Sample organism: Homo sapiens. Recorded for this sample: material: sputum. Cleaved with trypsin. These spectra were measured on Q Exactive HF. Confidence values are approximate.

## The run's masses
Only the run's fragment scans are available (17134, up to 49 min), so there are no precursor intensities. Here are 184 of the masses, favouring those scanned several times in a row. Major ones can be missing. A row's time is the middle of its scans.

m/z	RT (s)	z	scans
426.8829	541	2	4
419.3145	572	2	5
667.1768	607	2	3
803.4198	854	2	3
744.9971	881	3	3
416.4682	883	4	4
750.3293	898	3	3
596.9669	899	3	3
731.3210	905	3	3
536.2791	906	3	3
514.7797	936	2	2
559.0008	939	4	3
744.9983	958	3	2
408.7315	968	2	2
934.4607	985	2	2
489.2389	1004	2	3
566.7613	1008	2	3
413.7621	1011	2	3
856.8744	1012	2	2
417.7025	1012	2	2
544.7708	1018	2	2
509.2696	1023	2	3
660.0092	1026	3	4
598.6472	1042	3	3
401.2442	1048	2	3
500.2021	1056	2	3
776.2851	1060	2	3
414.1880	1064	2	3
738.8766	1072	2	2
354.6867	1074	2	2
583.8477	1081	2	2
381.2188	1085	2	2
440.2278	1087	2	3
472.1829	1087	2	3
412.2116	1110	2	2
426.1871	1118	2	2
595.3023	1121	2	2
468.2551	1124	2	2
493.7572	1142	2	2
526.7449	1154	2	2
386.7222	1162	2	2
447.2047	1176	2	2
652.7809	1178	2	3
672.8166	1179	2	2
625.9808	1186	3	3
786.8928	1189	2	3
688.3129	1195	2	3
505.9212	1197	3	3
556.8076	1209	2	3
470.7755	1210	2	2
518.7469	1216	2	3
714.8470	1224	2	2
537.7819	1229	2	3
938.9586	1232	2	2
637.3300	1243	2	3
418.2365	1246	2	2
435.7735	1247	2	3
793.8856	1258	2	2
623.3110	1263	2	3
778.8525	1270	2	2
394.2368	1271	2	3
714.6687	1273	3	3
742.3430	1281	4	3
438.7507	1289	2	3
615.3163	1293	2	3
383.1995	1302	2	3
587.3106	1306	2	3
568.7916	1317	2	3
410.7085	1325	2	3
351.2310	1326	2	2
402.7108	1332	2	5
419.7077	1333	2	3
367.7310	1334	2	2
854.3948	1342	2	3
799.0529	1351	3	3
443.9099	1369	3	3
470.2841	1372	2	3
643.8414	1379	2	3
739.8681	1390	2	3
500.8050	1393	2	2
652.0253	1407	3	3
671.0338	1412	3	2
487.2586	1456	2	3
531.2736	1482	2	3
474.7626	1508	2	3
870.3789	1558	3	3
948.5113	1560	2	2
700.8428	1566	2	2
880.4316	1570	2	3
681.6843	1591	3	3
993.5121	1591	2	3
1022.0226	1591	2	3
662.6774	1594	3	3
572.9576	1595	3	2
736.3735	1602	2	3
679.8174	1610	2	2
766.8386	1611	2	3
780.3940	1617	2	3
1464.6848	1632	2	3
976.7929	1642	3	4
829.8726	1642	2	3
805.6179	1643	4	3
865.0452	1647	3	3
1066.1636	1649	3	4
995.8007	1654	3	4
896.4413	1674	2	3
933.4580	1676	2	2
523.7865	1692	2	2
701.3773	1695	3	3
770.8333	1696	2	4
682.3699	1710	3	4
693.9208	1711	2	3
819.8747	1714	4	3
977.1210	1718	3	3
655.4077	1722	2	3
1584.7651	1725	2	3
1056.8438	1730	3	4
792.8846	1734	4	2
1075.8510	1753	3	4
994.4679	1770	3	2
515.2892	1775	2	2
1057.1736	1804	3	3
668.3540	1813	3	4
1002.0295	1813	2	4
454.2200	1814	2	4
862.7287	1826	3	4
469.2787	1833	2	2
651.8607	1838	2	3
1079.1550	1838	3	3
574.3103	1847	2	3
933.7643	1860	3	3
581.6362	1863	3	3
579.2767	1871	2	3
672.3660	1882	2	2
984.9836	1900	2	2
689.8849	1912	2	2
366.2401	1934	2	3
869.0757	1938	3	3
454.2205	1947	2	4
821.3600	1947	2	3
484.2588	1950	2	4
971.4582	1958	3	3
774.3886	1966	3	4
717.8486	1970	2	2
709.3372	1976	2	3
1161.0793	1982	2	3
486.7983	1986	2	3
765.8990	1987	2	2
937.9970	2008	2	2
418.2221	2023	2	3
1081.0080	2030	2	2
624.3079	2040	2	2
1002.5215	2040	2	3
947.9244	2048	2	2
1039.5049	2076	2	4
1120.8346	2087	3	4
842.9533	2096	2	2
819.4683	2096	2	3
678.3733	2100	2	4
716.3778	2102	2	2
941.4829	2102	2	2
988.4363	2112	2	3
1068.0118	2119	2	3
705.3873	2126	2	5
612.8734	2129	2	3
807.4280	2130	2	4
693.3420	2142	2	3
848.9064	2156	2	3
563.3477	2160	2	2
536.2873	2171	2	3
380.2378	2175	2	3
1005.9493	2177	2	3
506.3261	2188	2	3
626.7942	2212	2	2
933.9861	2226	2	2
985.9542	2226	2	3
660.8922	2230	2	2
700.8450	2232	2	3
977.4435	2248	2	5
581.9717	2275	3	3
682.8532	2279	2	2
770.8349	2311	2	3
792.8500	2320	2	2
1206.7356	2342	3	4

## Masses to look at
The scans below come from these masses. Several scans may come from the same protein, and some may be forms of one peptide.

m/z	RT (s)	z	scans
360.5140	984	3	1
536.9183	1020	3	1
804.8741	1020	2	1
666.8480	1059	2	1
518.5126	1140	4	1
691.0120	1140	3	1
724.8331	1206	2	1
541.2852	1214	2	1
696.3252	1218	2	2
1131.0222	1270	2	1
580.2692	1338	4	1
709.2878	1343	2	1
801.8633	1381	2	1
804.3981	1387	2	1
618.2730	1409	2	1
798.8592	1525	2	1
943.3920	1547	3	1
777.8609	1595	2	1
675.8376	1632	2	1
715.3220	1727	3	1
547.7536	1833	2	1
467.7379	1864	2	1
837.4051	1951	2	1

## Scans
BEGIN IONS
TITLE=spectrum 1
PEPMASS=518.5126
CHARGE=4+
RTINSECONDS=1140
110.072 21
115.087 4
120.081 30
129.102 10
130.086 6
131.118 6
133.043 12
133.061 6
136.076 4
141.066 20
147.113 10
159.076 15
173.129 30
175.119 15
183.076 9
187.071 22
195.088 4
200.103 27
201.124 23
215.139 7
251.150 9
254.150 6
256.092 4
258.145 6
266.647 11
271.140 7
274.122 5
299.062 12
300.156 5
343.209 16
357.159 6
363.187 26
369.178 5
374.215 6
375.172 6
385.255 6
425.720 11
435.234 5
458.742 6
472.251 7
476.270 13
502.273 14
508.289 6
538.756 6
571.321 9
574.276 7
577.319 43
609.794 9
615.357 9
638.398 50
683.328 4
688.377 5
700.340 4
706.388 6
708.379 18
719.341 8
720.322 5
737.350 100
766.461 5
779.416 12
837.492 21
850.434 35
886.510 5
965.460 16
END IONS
ID: SILHGPTFAAC[+57.0215]HAHVEPAR (prob. 0.99)
From: Mucin-5AC (MUC5AC, P98088)
Assigned peaks: 110.072 [H immonium], 120.081 [F immonium], 133.043 [C(cam) immonium], 173.129 [a2], 175.119 [y1], 201.124 [b2], 343.209 [y3], 458.742 [y8^2], 472.251 [y4], 508.289 [b5], 538.756 [y9^2], 571.321 [y5], 574.276 [y10^2], 609.794 [y11^2], 683.328 [y12^2], 688.377 [b7-H2O], 706.388 [b7], 708.379 [y6], 779.416 [y7]

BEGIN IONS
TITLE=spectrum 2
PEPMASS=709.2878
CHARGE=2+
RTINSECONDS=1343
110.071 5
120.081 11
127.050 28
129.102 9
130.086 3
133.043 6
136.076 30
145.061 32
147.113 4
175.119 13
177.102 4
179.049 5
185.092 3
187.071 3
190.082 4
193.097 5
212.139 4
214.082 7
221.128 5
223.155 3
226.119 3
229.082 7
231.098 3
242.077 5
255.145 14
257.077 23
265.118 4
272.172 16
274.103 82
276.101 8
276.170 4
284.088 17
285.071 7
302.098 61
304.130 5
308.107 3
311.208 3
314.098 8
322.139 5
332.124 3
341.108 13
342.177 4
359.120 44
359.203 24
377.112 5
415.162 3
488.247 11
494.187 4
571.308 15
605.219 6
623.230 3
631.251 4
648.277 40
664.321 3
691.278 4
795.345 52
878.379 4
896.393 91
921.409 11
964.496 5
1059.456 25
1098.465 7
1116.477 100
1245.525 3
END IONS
ID: [+57.0215]-DEGYTFC[+57.0215]ESPR (prob. 0.55); or D[+57.0215]EGYTFC[+57.0215]ESPR (prob. 0.25); or DE[+57.0215]GYTFC[+57.0215]ESPR (prob. 0.05)
The site of the modification is ambiguous.
From: Mucin-5AC (MUC5AC, P98088)
Assigned peaks, assuming the first: 120.081 [F immonium], 133.043 [C(cam) immonium], 136.076 [Y immonium], 145.061 [a1], 175.119 [y1], 185.092 [int. SP], 187.071 [int. EG], 255.145 [y2-NH3], 265.118 [int. YT], 272.172 [y2], 274.103 [a2], 284.088 [b2-H2O], 302.098 [b2], 304.130 [int. GYT-H2O], 308.107 [int. FC[+57.0215]], 322.139 [int. GYT], 341.108 [b3-H2O], 342.177 [y3-NH3], 359.120 [b3], 359.203 [y3], 377.112 [int. C[+57.0215]ES], 488.247 [y4], 605.219 [b5-H2O], 623.230 [b5], 631.251 [y5-NH3], 648.277 [y5], 795.345 [y6], 878.379 [y7-H2O], 896.393 [y7], 1059.456 [y8], 1098.465 [y9-H2O], 1116.477 [y9], 1245.525 [y10]

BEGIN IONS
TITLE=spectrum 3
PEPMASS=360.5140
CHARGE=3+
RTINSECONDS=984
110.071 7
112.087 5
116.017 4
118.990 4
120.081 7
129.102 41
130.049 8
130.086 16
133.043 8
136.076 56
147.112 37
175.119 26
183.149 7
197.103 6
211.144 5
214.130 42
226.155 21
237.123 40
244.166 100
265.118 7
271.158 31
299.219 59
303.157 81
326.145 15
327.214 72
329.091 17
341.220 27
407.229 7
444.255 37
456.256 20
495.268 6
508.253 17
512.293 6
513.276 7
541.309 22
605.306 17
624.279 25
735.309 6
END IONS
ID: RGLEGC[+57.0215]YPK (prob. 0.99)
From: Mucin-5AC (MUC5AC, P98088)
Assigned peaks: 112.087 [R-NH3 immonium], 129.102 [y1-H2O], 130.086 [y1-NH3], 133.043 [C(cam) immonium], 136.076 [Y immonium], 147.112 [y1], 197.103 [b2-NH3], 214.130 [b2], 226.155 [y2-H2O], 244.166 [y2], 299.219 [a3], 327.214 [b3], 407.229 [y3], 456.256 [b4], 495.268 [b5-H2O], 513.276 [b5], 624.279 [y5], 735.309 [y6-H2O]

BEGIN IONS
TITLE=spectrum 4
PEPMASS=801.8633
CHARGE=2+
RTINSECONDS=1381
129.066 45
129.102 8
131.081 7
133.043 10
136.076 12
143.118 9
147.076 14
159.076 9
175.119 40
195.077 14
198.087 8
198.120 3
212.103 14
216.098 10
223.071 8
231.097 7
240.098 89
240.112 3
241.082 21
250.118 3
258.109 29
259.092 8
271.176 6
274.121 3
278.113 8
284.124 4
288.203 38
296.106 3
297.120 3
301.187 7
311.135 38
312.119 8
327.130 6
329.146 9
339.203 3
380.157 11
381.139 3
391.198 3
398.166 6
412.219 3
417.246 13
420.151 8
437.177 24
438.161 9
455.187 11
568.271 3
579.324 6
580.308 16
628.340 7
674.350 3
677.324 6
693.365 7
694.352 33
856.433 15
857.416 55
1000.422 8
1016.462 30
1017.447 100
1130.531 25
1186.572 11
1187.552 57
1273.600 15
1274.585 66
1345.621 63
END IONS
ID: EQASGLC[+57.0215]YNYQ[+0.9840]IR (prob. 0.99)
From: Mucin-5AC (MUC5AC, P98088)
Assigned peaks: 131.081 [int. AS-CO], 133.043 [C(cam) immonium], 136.076 [Y immonium], 159.076 [int. AS], 175.119 [y1], 198.087 [int. ASG-H2O], 216.098 [int. ASG], 240.098 [b2-H2O], 241.082 [b2-NH3], 250.118 [int. YN-CO], 258.109 [b2], 271.176 [y2-NH3], 274.121 [int. LC[+57.0215]], 278.113 [int. YN], 288.203 [y2], 311.135 [b3-H2O], 312.119 [b3-NH3], 329.146 [b3], 398.166 [b4-H2O], 417.246 [y3], 455.187 [b5-H2O], 568.271 [b6-H2O], 580.308 [y4], 677.324 [y5-NH3], 694.352 [y5], 857.416 [y6], 1000.422 [y7-NH3], 1017.447 [y7], 1130.531 [y8], 1187.552 [y9], 1274.585 [y10], 1345.621 [y11]

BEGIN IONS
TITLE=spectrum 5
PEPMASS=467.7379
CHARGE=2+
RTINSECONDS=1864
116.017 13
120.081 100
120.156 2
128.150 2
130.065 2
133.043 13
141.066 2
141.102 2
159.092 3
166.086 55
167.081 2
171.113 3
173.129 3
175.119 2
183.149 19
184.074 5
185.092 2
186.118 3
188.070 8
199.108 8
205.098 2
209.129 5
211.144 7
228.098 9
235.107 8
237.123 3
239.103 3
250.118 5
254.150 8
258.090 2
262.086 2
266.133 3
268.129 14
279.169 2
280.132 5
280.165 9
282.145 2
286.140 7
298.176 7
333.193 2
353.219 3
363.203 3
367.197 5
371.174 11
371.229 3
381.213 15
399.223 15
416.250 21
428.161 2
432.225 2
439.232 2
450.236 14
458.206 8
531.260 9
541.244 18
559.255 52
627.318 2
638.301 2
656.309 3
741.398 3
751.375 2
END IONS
ID: TPSIC[+57.0215]PLF (prob. 0.99)
From: Mucin-5AC (MUC5AC, P98088)
Assigned peaks: 120.081 [F immonium], 133.043 [C(cam) immonium], 166.086 [y1], 167.081 [int. PS-H2O], 171.113 [a2], 183.149 [int. PL-CO], 185.092 [int. PS], 199.108 [b2], 211.144 [int. PL], 258.090 [int. C[+57.0215]P], 268.129 [b3-H2O], 279.169 [y2], 280.165 [int. PSI-H2O], 286.140 [b3], 298.176 [int. PSI], 371.174 [int. IC[+57.0215]P], 371.229 [a4], 381.213 [b4-H2O], 399.223 [b4], 458.206 [int. PSIC[+57.0215]], 531.260 [a5], 541.244 [b5-H2O], 559.255 [b5], 638.301 [b6-H2O], 656.309 [b6], 751.375 [b7-H2O]

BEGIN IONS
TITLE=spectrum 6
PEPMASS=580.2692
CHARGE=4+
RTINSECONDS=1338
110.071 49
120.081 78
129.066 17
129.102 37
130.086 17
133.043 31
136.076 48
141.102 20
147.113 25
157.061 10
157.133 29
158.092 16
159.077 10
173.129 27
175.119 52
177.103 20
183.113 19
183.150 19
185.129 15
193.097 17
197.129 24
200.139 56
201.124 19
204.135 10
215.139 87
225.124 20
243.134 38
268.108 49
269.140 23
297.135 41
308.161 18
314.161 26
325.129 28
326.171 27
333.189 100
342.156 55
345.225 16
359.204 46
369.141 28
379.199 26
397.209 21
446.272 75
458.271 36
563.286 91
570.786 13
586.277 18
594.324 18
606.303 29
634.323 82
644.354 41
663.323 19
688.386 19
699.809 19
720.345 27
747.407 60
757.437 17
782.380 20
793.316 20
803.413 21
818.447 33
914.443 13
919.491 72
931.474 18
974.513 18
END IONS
ID: [+57.0215]-FHPGDVIYHTTDGTGGC[+57.0215]ISAR (prob. 0.35)
From: Mucin-5AC (MUC5AC, P98088), if the peptide is right
Assigned peaks: 110.071 [H immonium], 120.081 [F immonium], 133.043 [C(cam) immonium], 136.076 [Y immonium], 158.092 [y1-NH3], 175.119 [y1], 177.103 [a1], 314.161 [a2], 333.189 [y3], 342.156 [b2], 446.272 [y4], 606.303 [y5], 663.323 [y6], 720.345 [y7]

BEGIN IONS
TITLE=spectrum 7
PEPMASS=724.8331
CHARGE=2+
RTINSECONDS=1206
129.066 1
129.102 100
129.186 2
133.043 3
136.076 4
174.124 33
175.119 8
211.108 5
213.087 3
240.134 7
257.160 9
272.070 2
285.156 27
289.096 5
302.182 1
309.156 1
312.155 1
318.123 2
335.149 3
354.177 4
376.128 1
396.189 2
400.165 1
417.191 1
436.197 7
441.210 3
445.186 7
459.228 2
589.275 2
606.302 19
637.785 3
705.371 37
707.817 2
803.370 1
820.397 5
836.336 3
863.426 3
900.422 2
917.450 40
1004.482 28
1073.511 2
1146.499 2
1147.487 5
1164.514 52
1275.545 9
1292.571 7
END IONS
ID: [+57.0215]-VQC[+57.0215]SPDVGLTC[+57.0215]R (prob. 0.85)
From: Mucin-5AC (MUC5AC, P98088)
Assigned peaks: 129.102 [a1], 133.043 [C(cam) immonium], 175.119 [y1], 213.087 [int. PD], 257.160 [a2], 285.156 [b2], 289.096 [int. QC[+57.0215]], 312.155 [int. PDV], 318.123 [y2-NH3], 335.149 [y2], 376.128 [int. QC[+57.0215]S], 417.191 [a3], 436.197 [y3], 445.186 [b3], 459.228 [y8^2], 589.275 [y5-NH3], 606.302 [y5], 637.785 [y11-H2O^2], 705.371 [y6], 803.370 [y7-NH3], 820.397 [y7], 900.422 [y8-NH3], 917.450 [y8], 1004.482 [y9], 1146.499 [y10-H2O], 1147.487 [y10-NH3], 1164.514 [y10], 1275.545 [y11-NH3], 1292.571 [y11]

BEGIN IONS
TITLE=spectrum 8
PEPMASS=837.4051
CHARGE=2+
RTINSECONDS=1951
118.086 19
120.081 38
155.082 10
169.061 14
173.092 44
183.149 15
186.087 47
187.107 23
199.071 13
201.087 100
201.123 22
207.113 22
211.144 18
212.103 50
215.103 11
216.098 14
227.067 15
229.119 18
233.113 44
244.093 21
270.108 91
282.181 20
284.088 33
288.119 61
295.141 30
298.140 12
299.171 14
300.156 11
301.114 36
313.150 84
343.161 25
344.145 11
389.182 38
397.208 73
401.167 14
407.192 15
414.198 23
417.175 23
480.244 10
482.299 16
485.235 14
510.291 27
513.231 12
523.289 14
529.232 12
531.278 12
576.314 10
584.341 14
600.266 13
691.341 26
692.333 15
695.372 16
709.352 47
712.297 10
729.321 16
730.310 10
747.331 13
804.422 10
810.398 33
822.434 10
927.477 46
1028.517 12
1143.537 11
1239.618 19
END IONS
ID: AESFPNTPLADLGQDV (prob. 0.99)
From: Mucin-5AC (MUC5AC, P98088)
Assigned peaks: 118.086 [y1], 120.081 [F immonium], 173.092 [a2], 201.087 [b2], 215.103 [y2-H2O], 233.113 [y2], 270.108 [b3-H2O], 282.181 [int. PLA], 288.119 [b3], 295.141 [int. PNT-H2O], 299.171 [int. LGQ], 300.156 [int. LAD], 301.114 [int. GQD], 313.150 [int. PNT], 343.161 [y3-H2O], 344.145 [y3-NH3], 397.208 [int. PLAD], 401.167 [y4-NH3], 414.198 [int. DLGQ], 417.175 [b4-H2O], 510.291 [int. PLADL], 523.289 [int. PNTPL], 531.278 [y5], 729.321 [b7-H2O], 730.310 [b7-NH3], 747.331 [b7], 927.477 [y9], 1143.537 [b11], 1239.618 [y12]

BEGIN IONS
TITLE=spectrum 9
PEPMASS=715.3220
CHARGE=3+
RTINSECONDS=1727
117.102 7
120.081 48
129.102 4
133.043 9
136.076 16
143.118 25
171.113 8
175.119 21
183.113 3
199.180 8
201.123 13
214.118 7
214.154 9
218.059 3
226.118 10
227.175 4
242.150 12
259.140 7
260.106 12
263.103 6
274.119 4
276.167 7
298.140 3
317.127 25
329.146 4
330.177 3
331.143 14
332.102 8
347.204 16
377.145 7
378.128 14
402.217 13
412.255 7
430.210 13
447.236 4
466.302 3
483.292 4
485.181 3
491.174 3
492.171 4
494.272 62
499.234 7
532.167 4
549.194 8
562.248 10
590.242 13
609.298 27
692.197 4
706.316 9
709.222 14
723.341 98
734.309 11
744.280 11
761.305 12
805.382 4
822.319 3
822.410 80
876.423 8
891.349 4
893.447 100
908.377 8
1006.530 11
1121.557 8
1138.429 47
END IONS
ID: VC[+57.0215]GLC[+57.0215]GNFDDIAVNDFATR (prob. 0.99)
From: Mucin-5AC (MUC5AC, P98088)
Assigned peaks: 120.081 [F immonium], 133.043 [C(cam) immonium], 143.118 [int. GL-CO], 171.113 [int. GL], 175.119 [y1], 214.118 [int. VN], 218.059 [int. C[+57.0215]G], 259.140 [y2-NH3], 260.106 [b2], 263.103 [int. FD], 274.119 [int. LC[+57.0215]], 276.167 [y2], 317.127 [b3], 329.146 [int. VND], 330.177 [y3-NH3], 331.143 [int. C[+57.0215]GL], 332.102 [int. C[+57.0215]GN], 347.204 [y3], 377.145 [int. NFD], 378.128 [int. FDD], 402.217 [a4], 430.210 [b4], 491.174 [int. C[+57.0215]GLC[+57.0215]], 492.171 [int. NFDD], 494.272 [y4], 562.248 [a5], 590.242 [b5], 609.298 [y5], 706.316 [y6-NH3], 723.341 [y6], 744.280 [b7-NH3], 761.305 [b7], 805.382 [y7-NH3], 822.410 [y7], 876.423 [y8-NH3], 891.349 [b8-NH3], 893.447 [y8], 908.377 [b8], 1006.530 [y9], 1121.557 [y10], 1138.429 [b10]

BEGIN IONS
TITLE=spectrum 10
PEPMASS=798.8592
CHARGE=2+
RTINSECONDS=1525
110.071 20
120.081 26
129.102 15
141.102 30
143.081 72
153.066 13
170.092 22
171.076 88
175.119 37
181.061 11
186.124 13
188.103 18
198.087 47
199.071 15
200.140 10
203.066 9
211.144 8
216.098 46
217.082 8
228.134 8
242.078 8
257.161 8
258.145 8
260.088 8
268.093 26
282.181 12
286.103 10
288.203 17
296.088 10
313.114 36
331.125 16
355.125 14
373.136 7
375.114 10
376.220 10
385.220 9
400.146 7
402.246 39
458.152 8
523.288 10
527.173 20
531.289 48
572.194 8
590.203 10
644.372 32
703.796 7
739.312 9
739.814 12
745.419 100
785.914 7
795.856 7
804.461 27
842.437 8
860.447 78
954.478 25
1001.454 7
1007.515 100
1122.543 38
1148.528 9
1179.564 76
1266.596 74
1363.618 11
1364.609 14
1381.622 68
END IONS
ID: [+57.0215]-GTDSGDFDTLENLR (prob. 0.70)
From: Mucin-5AC (MUC5AC, P98088), if the peptide is right
Assigned peaks: 120.081 [F immonium], 175.119 [y1], 188.103 [a2], 198.087 [b2-H2O], 199.071 [int. TD-H2O], 200.140 [int. NL-CO], 203.066 [int. DS], 216.098 [b2], 217.082 [int. TD], 228.134 [int. NL], 242.078 [int. DSG-H2O], 260.088 [int. DSG], 288.203 [y2], 313.114 [b3-H2O], 331.125 [b3], 375.114 [int. DSGD], 385.220 [y3-NH3], 400.146 [b4-H2O], 402.246 [y3], 531.289 [y4], 572.194 [b6-H2O], 590.203 [b6], 644.372 [y5], 745.419 [y6], 842.437 [y7-H2O], 860.447 [y7], 1007.515 [y8], 1122.543 [y9], 1179.564 [y10], 1266.596 [y11], 1363.618 [y12-H2O], 1381.622 [y12]

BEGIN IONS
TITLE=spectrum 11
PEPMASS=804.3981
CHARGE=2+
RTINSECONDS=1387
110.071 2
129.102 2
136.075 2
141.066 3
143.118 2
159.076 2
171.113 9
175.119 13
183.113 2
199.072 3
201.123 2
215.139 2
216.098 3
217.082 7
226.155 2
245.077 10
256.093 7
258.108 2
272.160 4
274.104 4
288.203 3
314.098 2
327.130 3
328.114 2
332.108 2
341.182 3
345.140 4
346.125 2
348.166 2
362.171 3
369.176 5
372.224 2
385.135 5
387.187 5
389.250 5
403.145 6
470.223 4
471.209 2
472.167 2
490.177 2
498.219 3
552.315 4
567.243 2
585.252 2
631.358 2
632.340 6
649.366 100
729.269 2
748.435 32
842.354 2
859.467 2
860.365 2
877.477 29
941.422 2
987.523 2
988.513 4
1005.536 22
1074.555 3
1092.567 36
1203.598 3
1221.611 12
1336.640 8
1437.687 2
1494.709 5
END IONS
ID: IGTDESQEVPYTIR (prob. 0.99)
From: Mucin-5AC (MUC5AC, P98088)
Assigned peaks: 136.075 [Y immonium], 141.066 [int. GT-H2O], 143.118 [a2], 159.076 [int. GT], 171.113 [b2], 175.119 [y1], 199.072 [int. TD-H2O], 215.139 [int. TI], 216.098 [int. SQ], 217.082 [int. TD], 245.077 [int. DE], 256.093 [int. GTD-H2O], 258.108 [int. QE], 272.160 [b3], 274.104 [int. GTD], 288.203 [y2], 314.098 [int. DES-H2O], 327.130 [int. ESQ-H2O], 328.114 [int. TDE-H2O], 332.108 [int. DES], 345.140 [int. ESQ], 346.125 [int. TDE], 362.171 [int. PYT], 369.176 [b4-H2O], 372.224 [y3-NH3], 387.187 [b4], 389.250 [y3], 403.145 [int. GTDE], 498.219 [b5-H2O], 552.315 [y4], 585.252 [b6-H2O], 631.358 [y5-H2O], 632.340 [y5-NH3], 649.366 [y5], 748.435 [y6], 842.354 [b8-H2O], 859.467 [y7-H2O], 860.365 [b8], 877.477 [y7], 941.422 [b9-H2O], 987.523 [y8-H2O], 988.513 [y8-NH3], 1005.536 [y8], 1074.555 [y9-H2O], 1092.567 [y9], 1203.598 [y10-H2O], 1221.611 [y10], 1336.640 [y11], 1437.687 [y12], 1494.709 [y13]

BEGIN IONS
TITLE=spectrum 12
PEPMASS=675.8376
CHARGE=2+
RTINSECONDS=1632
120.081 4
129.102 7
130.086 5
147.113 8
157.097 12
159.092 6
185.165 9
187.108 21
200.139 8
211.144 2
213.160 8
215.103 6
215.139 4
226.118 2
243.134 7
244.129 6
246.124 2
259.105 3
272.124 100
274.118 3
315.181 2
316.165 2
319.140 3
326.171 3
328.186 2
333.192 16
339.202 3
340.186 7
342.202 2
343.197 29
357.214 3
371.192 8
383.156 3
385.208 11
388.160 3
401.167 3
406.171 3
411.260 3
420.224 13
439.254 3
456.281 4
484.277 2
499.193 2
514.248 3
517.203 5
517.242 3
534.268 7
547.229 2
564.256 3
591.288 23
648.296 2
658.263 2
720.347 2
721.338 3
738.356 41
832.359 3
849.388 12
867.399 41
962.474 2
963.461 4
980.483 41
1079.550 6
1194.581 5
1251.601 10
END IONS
ID: VGDVLEFGNSWK (prob. 0.99)
From: Mucin-5AC (MUC5AC, P98088)
Assigned peaks: 120.081 [F immonium], 129.102 [a2], 130.086 [y1-NH3], 147.113 [y1], 157.097 [b2], 159.092 [W immonium], 185.165 [int. VL-CO], 187.108 [int. DV-CO], 213.160 [int. VL], 215.103 [int. DV], 215.139 [int. LE-CO], 243.134 [int. LE], 244.129 [a3], 246.124 [int. SW-CO], 259.105 [int. GNS], 272.124 [b3], 274.118 [int. SW], 315.181 [y2-H2O], 316.165 [y2-NH3], 319.140 [int. FGN], 328.186 [int. DVL], 333.192 [y2], 342.202 [int. VLE], 343.197 [a4], 371.192 [b4], 385.208 [int. GDVL], 388.160 [int. NSW], 406.171 [int. FGNS], 420.224 [y3], 456.281 [a5], 484.277 [b5], 517.242 [y4-NH3], 534.268 [y4], 591.288 [y5], 720.347 [y6-H2O], 738.356 [y6], 849.388 [y7-H2O], 867.399 [y7], 962.474 [y8-H2O], 963.461 [y8-NH3], 980.483 [y8], 1079.550 [y9], 1194.581 [y10], 1251.601 [y11]

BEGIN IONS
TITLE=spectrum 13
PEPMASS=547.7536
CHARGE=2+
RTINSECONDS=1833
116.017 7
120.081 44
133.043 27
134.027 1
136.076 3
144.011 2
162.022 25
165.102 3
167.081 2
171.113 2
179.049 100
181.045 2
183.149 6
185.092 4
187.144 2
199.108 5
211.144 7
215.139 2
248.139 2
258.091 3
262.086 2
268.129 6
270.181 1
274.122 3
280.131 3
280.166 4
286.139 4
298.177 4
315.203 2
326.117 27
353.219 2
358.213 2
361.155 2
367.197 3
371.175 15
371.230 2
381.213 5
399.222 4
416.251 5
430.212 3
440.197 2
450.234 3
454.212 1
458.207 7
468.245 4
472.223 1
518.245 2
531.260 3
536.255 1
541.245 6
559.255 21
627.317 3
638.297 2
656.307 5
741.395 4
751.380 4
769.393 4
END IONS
Relative to scan 5, this peptide measures about 160.03 Da heavier. Recurring here: that scan's b2, b3, b4, b5 and b6. Moved by the same mass: that scan's y1 to 326.117 (y2 here).
ID: TPSIC[+57.0215]PLFC[+57.0215] (prob. 0.99)
From: Mucin-5AC (MUC5AC, P98088)
Assigned peaks: 120.081 [F immonium], 133.043 [C(cam) immonium], 167.081 [int. PS-H2O], 171.113 [a2], 179.049 [y1], 183.149 [int. PL-CO], 185.092 [int. PS], 199.108 [b2], 211.144 [int. PL], 258.091 [int. C[+57.0215]P], 268.129 [b3-H2O], 274.122 [int. IC[+57.0215]], 280.166 [int. PSI-H2O], 286.139 [b3], 298.177 [int. PSI], 326.117 [y2], 358.213 [int. PLF], 361.155 [int. SIC[+57.0215]], 371.175 [int. IC[+57.0215]P], 371.230 [a4], 381.213 [b4-H2O], 399.222 [b4], 458.207 [int. PSIC[+57.0215]], 518.245 [y4-H2O], 531.260 [a5], 536.255 [y4], 541.245 [b5-H2O], 559.255 [b5], 638.297 [b6-H2O], 656.307 [b6], 741.395 [a7], 751.380 [b7-H2O], 769.393 [b7]

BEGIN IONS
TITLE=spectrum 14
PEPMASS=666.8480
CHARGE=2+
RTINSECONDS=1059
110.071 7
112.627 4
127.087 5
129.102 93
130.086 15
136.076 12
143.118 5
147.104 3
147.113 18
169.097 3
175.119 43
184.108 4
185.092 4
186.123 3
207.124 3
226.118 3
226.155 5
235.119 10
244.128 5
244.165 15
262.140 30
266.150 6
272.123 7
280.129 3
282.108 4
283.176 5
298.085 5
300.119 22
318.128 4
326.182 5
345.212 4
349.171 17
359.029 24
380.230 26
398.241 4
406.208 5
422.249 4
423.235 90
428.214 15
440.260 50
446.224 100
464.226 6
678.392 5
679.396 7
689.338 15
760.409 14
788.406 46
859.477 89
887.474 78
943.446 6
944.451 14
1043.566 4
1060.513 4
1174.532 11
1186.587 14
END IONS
ID: [+57.0215]-SYRPGAVVPSDK (prob. 0.55)
From: Mucin-5AC (MUC5AC, P98088), if the peptide is right
Assigned peaks: 129.102 [y1-H2O], 130.086 [y1-NH3], 136.076 [Y immonium], 147.113 [y1], 226.118 [int. PGA], 244.128 [y2-H2O], 262.140 [y2], 280.129 [a2], 282.108 [int. PSD-H2O], 300.119 [int. PSD], 349.171 [y3], 428.214 [y4-H2O], 446.224 [y4], 464.226 [b3], 689.338 [b6], 760.409 [a7], 788.406 [b7], 859.477 [a8], 887.474 [b8], 1186.587 [b11]

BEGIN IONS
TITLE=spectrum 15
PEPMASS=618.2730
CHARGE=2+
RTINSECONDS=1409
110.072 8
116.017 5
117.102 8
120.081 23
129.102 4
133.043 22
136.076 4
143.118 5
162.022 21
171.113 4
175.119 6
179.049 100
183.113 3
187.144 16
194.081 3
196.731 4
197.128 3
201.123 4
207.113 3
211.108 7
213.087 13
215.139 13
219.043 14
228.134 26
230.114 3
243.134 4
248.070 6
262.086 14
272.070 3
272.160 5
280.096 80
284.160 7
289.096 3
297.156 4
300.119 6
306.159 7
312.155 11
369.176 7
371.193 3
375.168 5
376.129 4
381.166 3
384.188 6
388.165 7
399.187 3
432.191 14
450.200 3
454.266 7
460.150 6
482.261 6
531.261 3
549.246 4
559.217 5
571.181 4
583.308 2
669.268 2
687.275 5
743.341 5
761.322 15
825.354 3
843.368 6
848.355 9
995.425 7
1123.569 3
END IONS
ID: VQC[+57.0215]SPDVGLTC[+57.0215] (prob. 0.99)
From: Mucin-5AC (MUC5AC, P98088)
Assigned peaks: 133.043 [C(cam) immonium], 143.118 [int. GL-CO], 171.113 [int. GL], 179.049 [y1], 187.144 [int. LT-CO], 197.128 [int. LT-H2O], 211.108 [b2-NH3], 213.087 [int. PD], 215.139 [int. LT], 228.134 [b2], 248.070 [int. C[+57.0215]S], 262.086 [y2-H2O], 272.160 [int. GLT], 280.096 [y2], 289.096 [int. QC[+57.0215]], 300.119 [int. SPD], 312.155 [int. PDV], 369.176 [int. PDVG], 375.168 [y3-H2O], 376.129 [int. QC[+57.0215]S], 388.165 [b3], 399.187 [int. SPDV], 432.191 [y4-H2O], 450.200 [y4], 460.150 [int. C[+57.0215]SPD], 482.261 [int. PDVGL], 531.261 [y5-H2O], 583.308 [int. PDVGLT], 669.268 [b6-H2O], 687.275 [b6], 743.341 [y7-H2O], 825.354 [b8-H2O], 843.368 [b8]

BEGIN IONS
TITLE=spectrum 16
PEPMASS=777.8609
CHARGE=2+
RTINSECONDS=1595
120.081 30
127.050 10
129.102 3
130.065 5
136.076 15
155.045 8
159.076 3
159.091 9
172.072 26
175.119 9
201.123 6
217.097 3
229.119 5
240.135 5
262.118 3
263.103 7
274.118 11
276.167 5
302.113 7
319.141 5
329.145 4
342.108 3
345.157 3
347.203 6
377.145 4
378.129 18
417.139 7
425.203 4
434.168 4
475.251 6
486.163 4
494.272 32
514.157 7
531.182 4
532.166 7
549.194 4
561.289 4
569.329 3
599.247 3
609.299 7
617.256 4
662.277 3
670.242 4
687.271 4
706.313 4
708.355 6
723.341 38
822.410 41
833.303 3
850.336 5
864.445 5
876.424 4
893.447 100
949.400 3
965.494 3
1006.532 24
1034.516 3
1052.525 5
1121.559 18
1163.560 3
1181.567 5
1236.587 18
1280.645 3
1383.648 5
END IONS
Compared with scan 9, the neutral mass is about 589.24 Da lighter. The peaks in common include scan 9's y3, y4, y5, y6, y7, y8, y9 and y10. Shifted by that mass: that scan's b7 to 172.072 (b2 here), b8 to 319.141 (b3 here), b10 to 549.194 (b5 here).
ID: GNFDDIAVNDFATR (prob. 0.99)
From: Mucin-5AC (MUC5AC, P98088)
Assigned peaks: 120.081 [F immonium], 155.045 [b2-NH3], 172.072 [b2], 175.119 [y1], 201.123 [int. DI-CO], 229.119 [int. DI], 262.118 [int. NF], 263.103 [int. FD], 276.167 [y2], 302.113 [b3-NH3], 319.141 [b3], 329.145 [int. VND], 347.203 [y3], 377.145 [int. NFD], 378.129 [int. FDD], 417.139 [b4-NH3], 434.168 [b4], 494.272 [y4], 531.182 [b5-H2O], 532.166 [b5-NH3], 549.194 [b5], 609.299 [y5], 662.277 [b6], 706.313 [y6-NH3], 723.341 [y6], 822.410 [y7], 876.424 [y8-NH3], 893.447 [y8], 1006.532 [y9], 1121.559 [y10], 1236.587 [y11], 1383.648 [y12]

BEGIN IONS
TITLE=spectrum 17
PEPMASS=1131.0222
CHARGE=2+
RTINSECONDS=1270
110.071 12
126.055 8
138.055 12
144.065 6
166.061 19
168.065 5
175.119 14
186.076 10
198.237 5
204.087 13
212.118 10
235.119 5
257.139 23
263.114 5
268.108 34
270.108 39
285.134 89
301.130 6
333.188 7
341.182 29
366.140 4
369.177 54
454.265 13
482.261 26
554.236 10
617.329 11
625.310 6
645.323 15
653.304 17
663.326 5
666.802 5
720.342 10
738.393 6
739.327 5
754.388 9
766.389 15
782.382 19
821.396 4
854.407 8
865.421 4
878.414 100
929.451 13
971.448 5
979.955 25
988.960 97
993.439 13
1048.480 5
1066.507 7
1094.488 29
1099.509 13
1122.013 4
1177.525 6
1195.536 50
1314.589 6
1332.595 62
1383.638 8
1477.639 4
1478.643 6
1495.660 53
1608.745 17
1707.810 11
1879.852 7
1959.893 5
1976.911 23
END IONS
ID: FHPGDVIYHTTDGTGGC[+57.0215]ISAR (prob. 0.99)
From: Mucin-5AC (MUC5AC, P98088)
Assigned peaks: 110.071 [H immonium], 175.119 [y1], 235.119 [int. HP], 257.139 [a2], 270.108 [int. PGD], 285.134 [b2], 301.130 [int. YH], 333.188 [y3], 369.177 [int. PGDV], 482.261 [int. PGDVI], 554.236 [b5], 625.310 [a6], 645.323 [int. PGDVIY], 653.304 [b6], 663.326 [y6], 666.802 [y13^2], 720.342 [y7], 738.393 [a7], 739.327 [y14-H2O^2], 766.389 [b7], 821.396 [y8], 854.407 [y16^2], 878.414 [y9], 929.451 [b8], 979.955 [y19-H2O^2], 988.960 [y19^2], 993.439 [y10], 1066.507 [b9], 1094.488 [y11], 1122.013 [precursor-H2O^2], 1177.525 [y12-H2O], 1195.536 [y12], 1314.589 [y13-H2O], 1332.595 [y13], 1383.638 [b12], 1477.639 [y14-H2O], 1478.643 [y14-NH3], 1495.660 [y14], 1608.745 [y15], 1707.810 [y16], 1879.852 [y18], 1959.893 [y19-NH3], 1976.911 [y19]

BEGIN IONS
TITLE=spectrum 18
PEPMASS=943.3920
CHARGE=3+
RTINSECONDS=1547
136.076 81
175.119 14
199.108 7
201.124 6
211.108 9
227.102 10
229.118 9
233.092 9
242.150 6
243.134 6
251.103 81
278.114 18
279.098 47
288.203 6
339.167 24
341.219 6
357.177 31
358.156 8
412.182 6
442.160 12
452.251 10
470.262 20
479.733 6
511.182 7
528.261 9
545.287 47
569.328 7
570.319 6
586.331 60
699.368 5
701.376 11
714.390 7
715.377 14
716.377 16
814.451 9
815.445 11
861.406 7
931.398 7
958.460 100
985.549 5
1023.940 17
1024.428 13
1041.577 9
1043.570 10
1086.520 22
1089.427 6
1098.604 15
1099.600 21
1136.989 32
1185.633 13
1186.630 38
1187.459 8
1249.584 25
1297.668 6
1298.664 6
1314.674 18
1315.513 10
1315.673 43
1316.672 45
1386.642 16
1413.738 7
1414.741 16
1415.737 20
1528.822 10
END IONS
ID: DYYNPEGQC[+57.0215]EWHYQPC[+57.0215]GVPC[+57.0215]LR (prob. 0.99)
From: Mucin-5AC (MUC5AC, P98088)
Assigned peaks: 136.076 [Y immonium], 175.119 [y1], 199.108 [int. PE-CO], 227.102 [int. PE], 251.103 [a2], 278.114 [int. YN], 279.098 [b2], 288.203 [y2], 412.182 [int. PEGQ], 442.160 [b3], 479.733 [y8^2], 528.261 [y4-NH3], 545.287 [y4], 701.376 [y6], 861.406 [y7], 931.398 [y14^2], 958.460 [y8], 1023.940 [y16^2], 1086.520 [y9], 1136.989 [y18^2], 1249.584 [y10], 1386.642 [y11]

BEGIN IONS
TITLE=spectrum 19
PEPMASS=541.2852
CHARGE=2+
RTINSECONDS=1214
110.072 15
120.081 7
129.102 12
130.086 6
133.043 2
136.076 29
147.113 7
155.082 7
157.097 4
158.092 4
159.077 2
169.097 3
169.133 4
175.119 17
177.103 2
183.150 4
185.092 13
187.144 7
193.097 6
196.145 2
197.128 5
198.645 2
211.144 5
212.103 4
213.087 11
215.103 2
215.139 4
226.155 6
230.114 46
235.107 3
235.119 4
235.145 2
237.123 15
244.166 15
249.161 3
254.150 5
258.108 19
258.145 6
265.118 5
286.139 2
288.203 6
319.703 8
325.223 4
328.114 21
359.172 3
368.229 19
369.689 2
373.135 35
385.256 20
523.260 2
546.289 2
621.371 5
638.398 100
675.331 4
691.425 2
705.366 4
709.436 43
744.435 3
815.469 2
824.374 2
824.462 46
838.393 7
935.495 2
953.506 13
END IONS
ID: [+57.0215]-AEDAPGVPLR (prob. 0.85)
From: Mucin-5AC (MUC5AC, P98088)
Assigned peaks: 129.102 [int. GV-CO], 155.082 [int. PG], 157.097 [int. GV], 158.092 [y1-NH3], 169.097 [int. AP], 169.133 [int. VP-CO], 175.119 [y1], 183.150 [int. PL-CO], 197.128 [int. VP], 211.144 [int. PL], 230.114 [a2], 254.150 [int. PGV], 258.108 [b2], 288.203 [y2], 319.703 [y6^2], 368.229 [y3-NH3], 373.135 [b3], 385.256 [y3], 621.371 [y6-NH3], 638.398 [y6], 709.436 [y7], 824.462 [y8], 935.495 [y9-H2O], 953.506 [y9]

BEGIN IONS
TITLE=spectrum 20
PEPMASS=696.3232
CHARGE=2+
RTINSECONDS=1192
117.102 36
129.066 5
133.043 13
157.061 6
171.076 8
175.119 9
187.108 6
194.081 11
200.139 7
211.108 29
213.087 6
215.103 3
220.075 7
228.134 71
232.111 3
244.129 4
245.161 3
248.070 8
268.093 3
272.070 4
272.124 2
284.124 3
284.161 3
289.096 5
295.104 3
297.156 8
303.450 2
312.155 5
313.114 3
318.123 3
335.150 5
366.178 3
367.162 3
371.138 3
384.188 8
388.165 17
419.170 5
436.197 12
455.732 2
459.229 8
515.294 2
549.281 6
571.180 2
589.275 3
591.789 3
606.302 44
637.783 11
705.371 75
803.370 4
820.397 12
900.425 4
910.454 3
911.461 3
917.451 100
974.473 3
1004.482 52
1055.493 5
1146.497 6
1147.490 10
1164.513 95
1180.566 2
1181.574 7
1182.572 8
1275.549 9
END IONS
Compared with scan 7, the neutral mass is about 57.02 Da lighter. Recurring here: that scan's y3, y5, y6, y7, y8, y8^2, y9 and y10. Shifted by that mass: scan 7's b2 to 228.134, b3 to 388.165.
ID: VQC[+57.0215]SPDVGLTC[+57.0215]R (prob. 0.99)
From: Mucin-5AC (MUC5AC, P98088)
Assigned peaks: 133.043 [C(cam) immonium], 175.119 [y1], 187.108 [int. DV-CO], 200.139 [a2], 211.108 [b2-NH3], 213.087 [int. PD], 215.103 [int. DV], 220.075 [int. C[+57.0215]S-CO], 228.134 [b2], 248.070 [int. C[+57.0215]S], 272.124 [int. DVG], 289.096 [int. QC[+57.0215]], 312.155 [int. PDV], 318.123 [y2-NH3], 335.150 [y2], 371.138 [b3-NH3], 388.165 [b3], 419.170 [y3-NH3], 436.197 [y3], 459.229 [y8^2], 549.281 [y4], 589.275 [y5-NH3], 606.302 [y5], 637.783 [y11-H2O^2], 705.371 [y6], 803.370 [y7-NH3], 820.397 [y7], 900.425 [y8-NH3], 917.451 [y8], 1004.482 [y9], 1146.497 [y10-H2O], 1147.490 [y10-NH3], 1164.513 [y10], 1275.549 [y11-NH3]

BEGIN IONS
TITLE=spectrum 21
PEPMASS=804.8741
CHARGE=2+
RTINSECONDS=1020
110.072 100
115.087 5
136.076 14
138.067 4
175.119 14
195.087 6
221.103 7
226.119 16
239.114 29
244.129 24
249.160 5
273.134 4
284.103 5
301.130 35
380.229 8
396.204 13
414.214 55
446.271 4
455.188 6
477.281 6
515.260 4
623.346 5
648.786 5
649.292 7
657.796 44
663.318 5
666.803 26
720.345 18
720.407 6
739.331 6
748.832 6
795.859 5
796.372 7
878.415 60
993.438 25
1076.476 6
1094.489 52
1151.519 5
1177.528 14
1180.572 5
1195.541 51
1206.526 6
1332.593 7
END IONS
Relative to scan 17, this peptide measures about 652.30 Da lighter. The peaks in common include that scan's y6, y7, y9, y10, y11, y12, y13 and y13^2. Shifted by that mass: that scan's b9 to 414.214 (b3 here).
ID: IYHTTDGTGGC[+57.0215]ISAR (prob. 0.99)
From: Mucin-5AC (MUC5AC, P98088)
Assigned peaks: 110.072 [H immonium], 136.076 [Y immonium], 175.119 [y1], 221.103 [int. HT-H2O], 239.114 [int. HT], 249.160 [a2], 273.134 [int. YH-CO], 301.130 [int. YH], 396.204 [b3-H2O], 414.214 [b3], 446.271 [y4], 455.188 [int. HTTD], 515.260 [b4], 657.796 [y13-H2O^2], 663.318 [y6], 666.803 [y13^2], 720.345 [y7], 739.331 [y14-H2O^2], 878.415 [y9], 993.438 [y10], 1076.476 [y11-H2O], 1094.489 [y11], 1177.528 [y12-H2O], 1195.541 [y12], 1332.593 [y13]

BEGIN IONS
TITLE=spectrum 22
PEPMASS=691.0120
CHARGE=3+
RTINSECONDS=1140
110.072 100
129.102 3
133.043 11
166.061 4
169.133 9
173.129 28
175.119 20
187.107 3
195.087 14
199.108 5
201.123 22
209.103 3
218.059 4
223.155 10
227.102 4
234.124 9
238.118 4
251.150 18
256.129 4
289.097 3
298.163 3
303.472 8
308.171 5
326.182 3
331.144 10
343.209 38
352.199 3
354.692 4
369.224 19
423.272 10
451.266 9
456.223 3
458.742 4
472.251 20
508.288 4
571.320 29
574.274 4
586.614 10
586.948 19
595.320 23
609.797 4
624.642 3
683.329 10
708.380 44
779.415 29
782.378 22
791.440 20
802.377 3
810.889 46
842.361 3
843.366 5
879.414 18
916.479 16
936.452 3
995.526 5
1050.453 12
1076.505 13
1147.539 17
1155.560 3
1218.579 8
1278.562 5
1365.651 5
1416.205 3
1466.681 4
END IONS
Same neutral mass as scan 1, at another charge and at about the same time. Shared peaks include that scan's y4, y5, y6, y7, y8^2, y10^2, y11^2 and y12^2.
ID: SILHGPTFAAC[+57.0215]HAHVEPAR (prob. 0.99)
From: Mucin-5AC (MUC5AC, P98088)
Assigned peaks: 110.072 [H immonium], 133.043 [C(cam) immonium], 173.129 [a2], 175.119 [y1], 195.087 [int. HG], 199.108 [int. PT], 201.123 [b2], 209.103 [int. HA], 223.155 [int. LH-CO], 227.102 [int. EP], 238.118 [int. GPT-H2O], 251.150 [int. LH], 256.129 [int. GPT], 308.171 [int. LHG], 326.182 [y3-NH3], 343.209 [y3], 354.692 [y6^2], 423.272 [a4], 451.266 [b4], 458.742 [y8^2], 472.251 [y4], 508.288 [b5], 571.320 [y5], 574.274 [y10^2], 586.614 [y16^3], 586.948 [y16^3 13C], 609.797 [y11^2], 683.329 [y12^2], 708.380 [y6], 779.415 [y7], 782.378 [y14^2], 802.377 [y15-NH3^2], 810.889 [y15^2], 879.414 [y16^2], 916.479 [y8], 995.526 [b10], 1076.505 [y9], 1147.539 [y10], 1155.560 [b11], 1218.579 [y11], 1365.651 [y12], 1466.681 [y13]

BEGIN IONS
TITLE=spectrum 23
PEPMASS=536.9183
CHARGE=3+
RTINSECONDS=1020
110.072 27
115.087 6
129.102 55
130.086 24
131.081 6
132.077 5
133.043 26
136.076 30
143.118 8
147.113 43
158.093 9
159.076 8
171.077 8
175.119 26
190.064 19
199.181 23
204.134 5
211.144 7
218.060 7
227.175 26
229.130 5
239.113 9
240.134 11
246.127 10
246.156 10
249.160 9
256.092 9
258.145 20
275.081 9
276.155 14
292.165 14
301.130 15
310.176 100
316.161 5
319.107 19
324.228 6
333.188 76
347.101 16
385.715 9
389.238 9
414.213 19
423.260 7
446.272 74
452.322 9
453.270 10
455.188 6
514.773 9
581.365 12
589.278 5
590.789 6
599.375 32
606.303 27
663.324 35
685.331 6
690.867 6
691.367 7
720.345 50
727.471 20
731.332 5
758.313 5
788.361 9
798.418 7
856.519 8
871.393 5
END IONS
Same neutral mass as scan 21, in a different charge state and at about the same time. Recurring here: that scan's b3, y1, y4, y6 and y7.
ID: IYHTTDGTGGC[+57.0215]ISAR (prob. 0.99)
From: Mucin-5AC (MUC5AC, P98088)
Assigned peaks: 110.072 [H immonium], 133.043 [C(cam) immonium], 136.076 [Y immonium], 158.093 [y1-NH3], 175.119 [y1], 229.130 [y2-NH3], 246.156 [y2], 249.160 [a2], 275.081 [int. GGC[+57.0215]], 316.161 [y3-NH3], 333.188 [y3], 414.213 [b3], 446.272 [y4], 455.188 [int. HTTD], 589.278 [y5-NH3], 606.303 [y5], 663.324 [y6], 720.345 [y7], 731.332 [b6], 788.361 [b7], 871.393 [b8-H2O]

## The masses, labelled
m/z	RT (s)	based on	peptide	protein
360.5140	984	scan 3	RGLEGC[+57.0215]YPK	MUC5AC
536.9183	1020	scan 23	IYHTTDGTGGC[+57.0215]ISAR	MUC5AC
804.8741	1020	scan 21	IYHTTDGTGGC[+57.0215]ISAR	MUC5AC
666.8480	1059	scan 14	[+57.0215]-SYRPGAVVPSDK (uncertain)	MUC5AC, if the peptide is right
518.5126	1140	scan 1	SILHGPTFAAC[+57.0215]HAHVEPAR	MUC5AC
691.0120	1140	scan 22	SILHGPTFAAC[+57.0215]HAHVEPAR	MUC5AC
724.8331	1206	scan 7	[+57.0215]-VQC[+57.0215]SPDVGLTC[+57.0215]R	MUC5AC
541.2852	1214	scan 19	[+57.0215]-AEDAPGVPLR	MUC5AC
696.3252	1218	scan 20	VQC[+57.0215]SPDVGLTC[+57.0215]R	MUC5AC
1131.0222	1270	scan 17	FHPGDVIYHTTDGTGGC[+57.0215]ISAR	MUC5AC
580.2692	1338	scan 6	[+57.0215]-FHPGDVIYHTTDGTGGC[+57.0215]ISAR (only a guess)	MUC5AC, if the peptide is right
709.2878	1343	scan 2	[+57.0215]-DEGYTFC[+57.0215]ESPR (site uncertain)	MUC5AC
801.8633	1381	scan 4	EQASGLC[+57.0215]YNYQ[+0.9840]IR	MUC5AC
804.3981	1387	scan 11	IGTDESQEVPYTIR	MUC5AC
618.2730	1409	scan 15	VQC[+57.0215]SPDVGLTC[+57.0215]	MUC5AC
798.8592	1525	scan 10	[+57.0215]-GTDSGDFDTLENLR (uncertain)	MUC5AC, if the peptide is right
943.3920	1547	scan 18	DYYNPEGQC[+57.0215]EWHYQPC[+57.0215]GVPC[+57.0215]LR	MUC5AC
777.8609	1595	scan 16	GNFDDIAVNDFATR	MUC5AC
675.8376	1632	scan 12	VGDVLEFGNSWK	MUC5AC
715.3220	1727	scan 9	VC[+57.0215]GLC[+57.0215]GNFDDIAVNDFATR	MUC5AC
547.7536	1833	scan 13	TPSIC[+57.0215]PLFC[+57.0215]	MUC5AC
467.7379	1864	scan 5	TPSIC[+57.0215]PLF	MUC5AC
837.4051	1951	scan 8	AESFPNTPLADLGQDV	MUC5AC

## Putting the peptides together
- Scans 1, 2, 3, 4, 5, 7, 8, 9, 11, 12, 13, 15, 16, 17, 18, 19, 20, 21, 22 and 23: 17 peptides of Mucin-5AC (MUC5AC, P98088). These scans cover residues 983-996, 1032-1050, 1055-1066, 1096-1114, 1157-1187, 1201-1209, 1284-1304, 1431-1440, 1446-1457, 1460-1472, 1610-1620 and 1626-1641 of its 5654 residues. Scans 6, 10 and 14 may belong here too.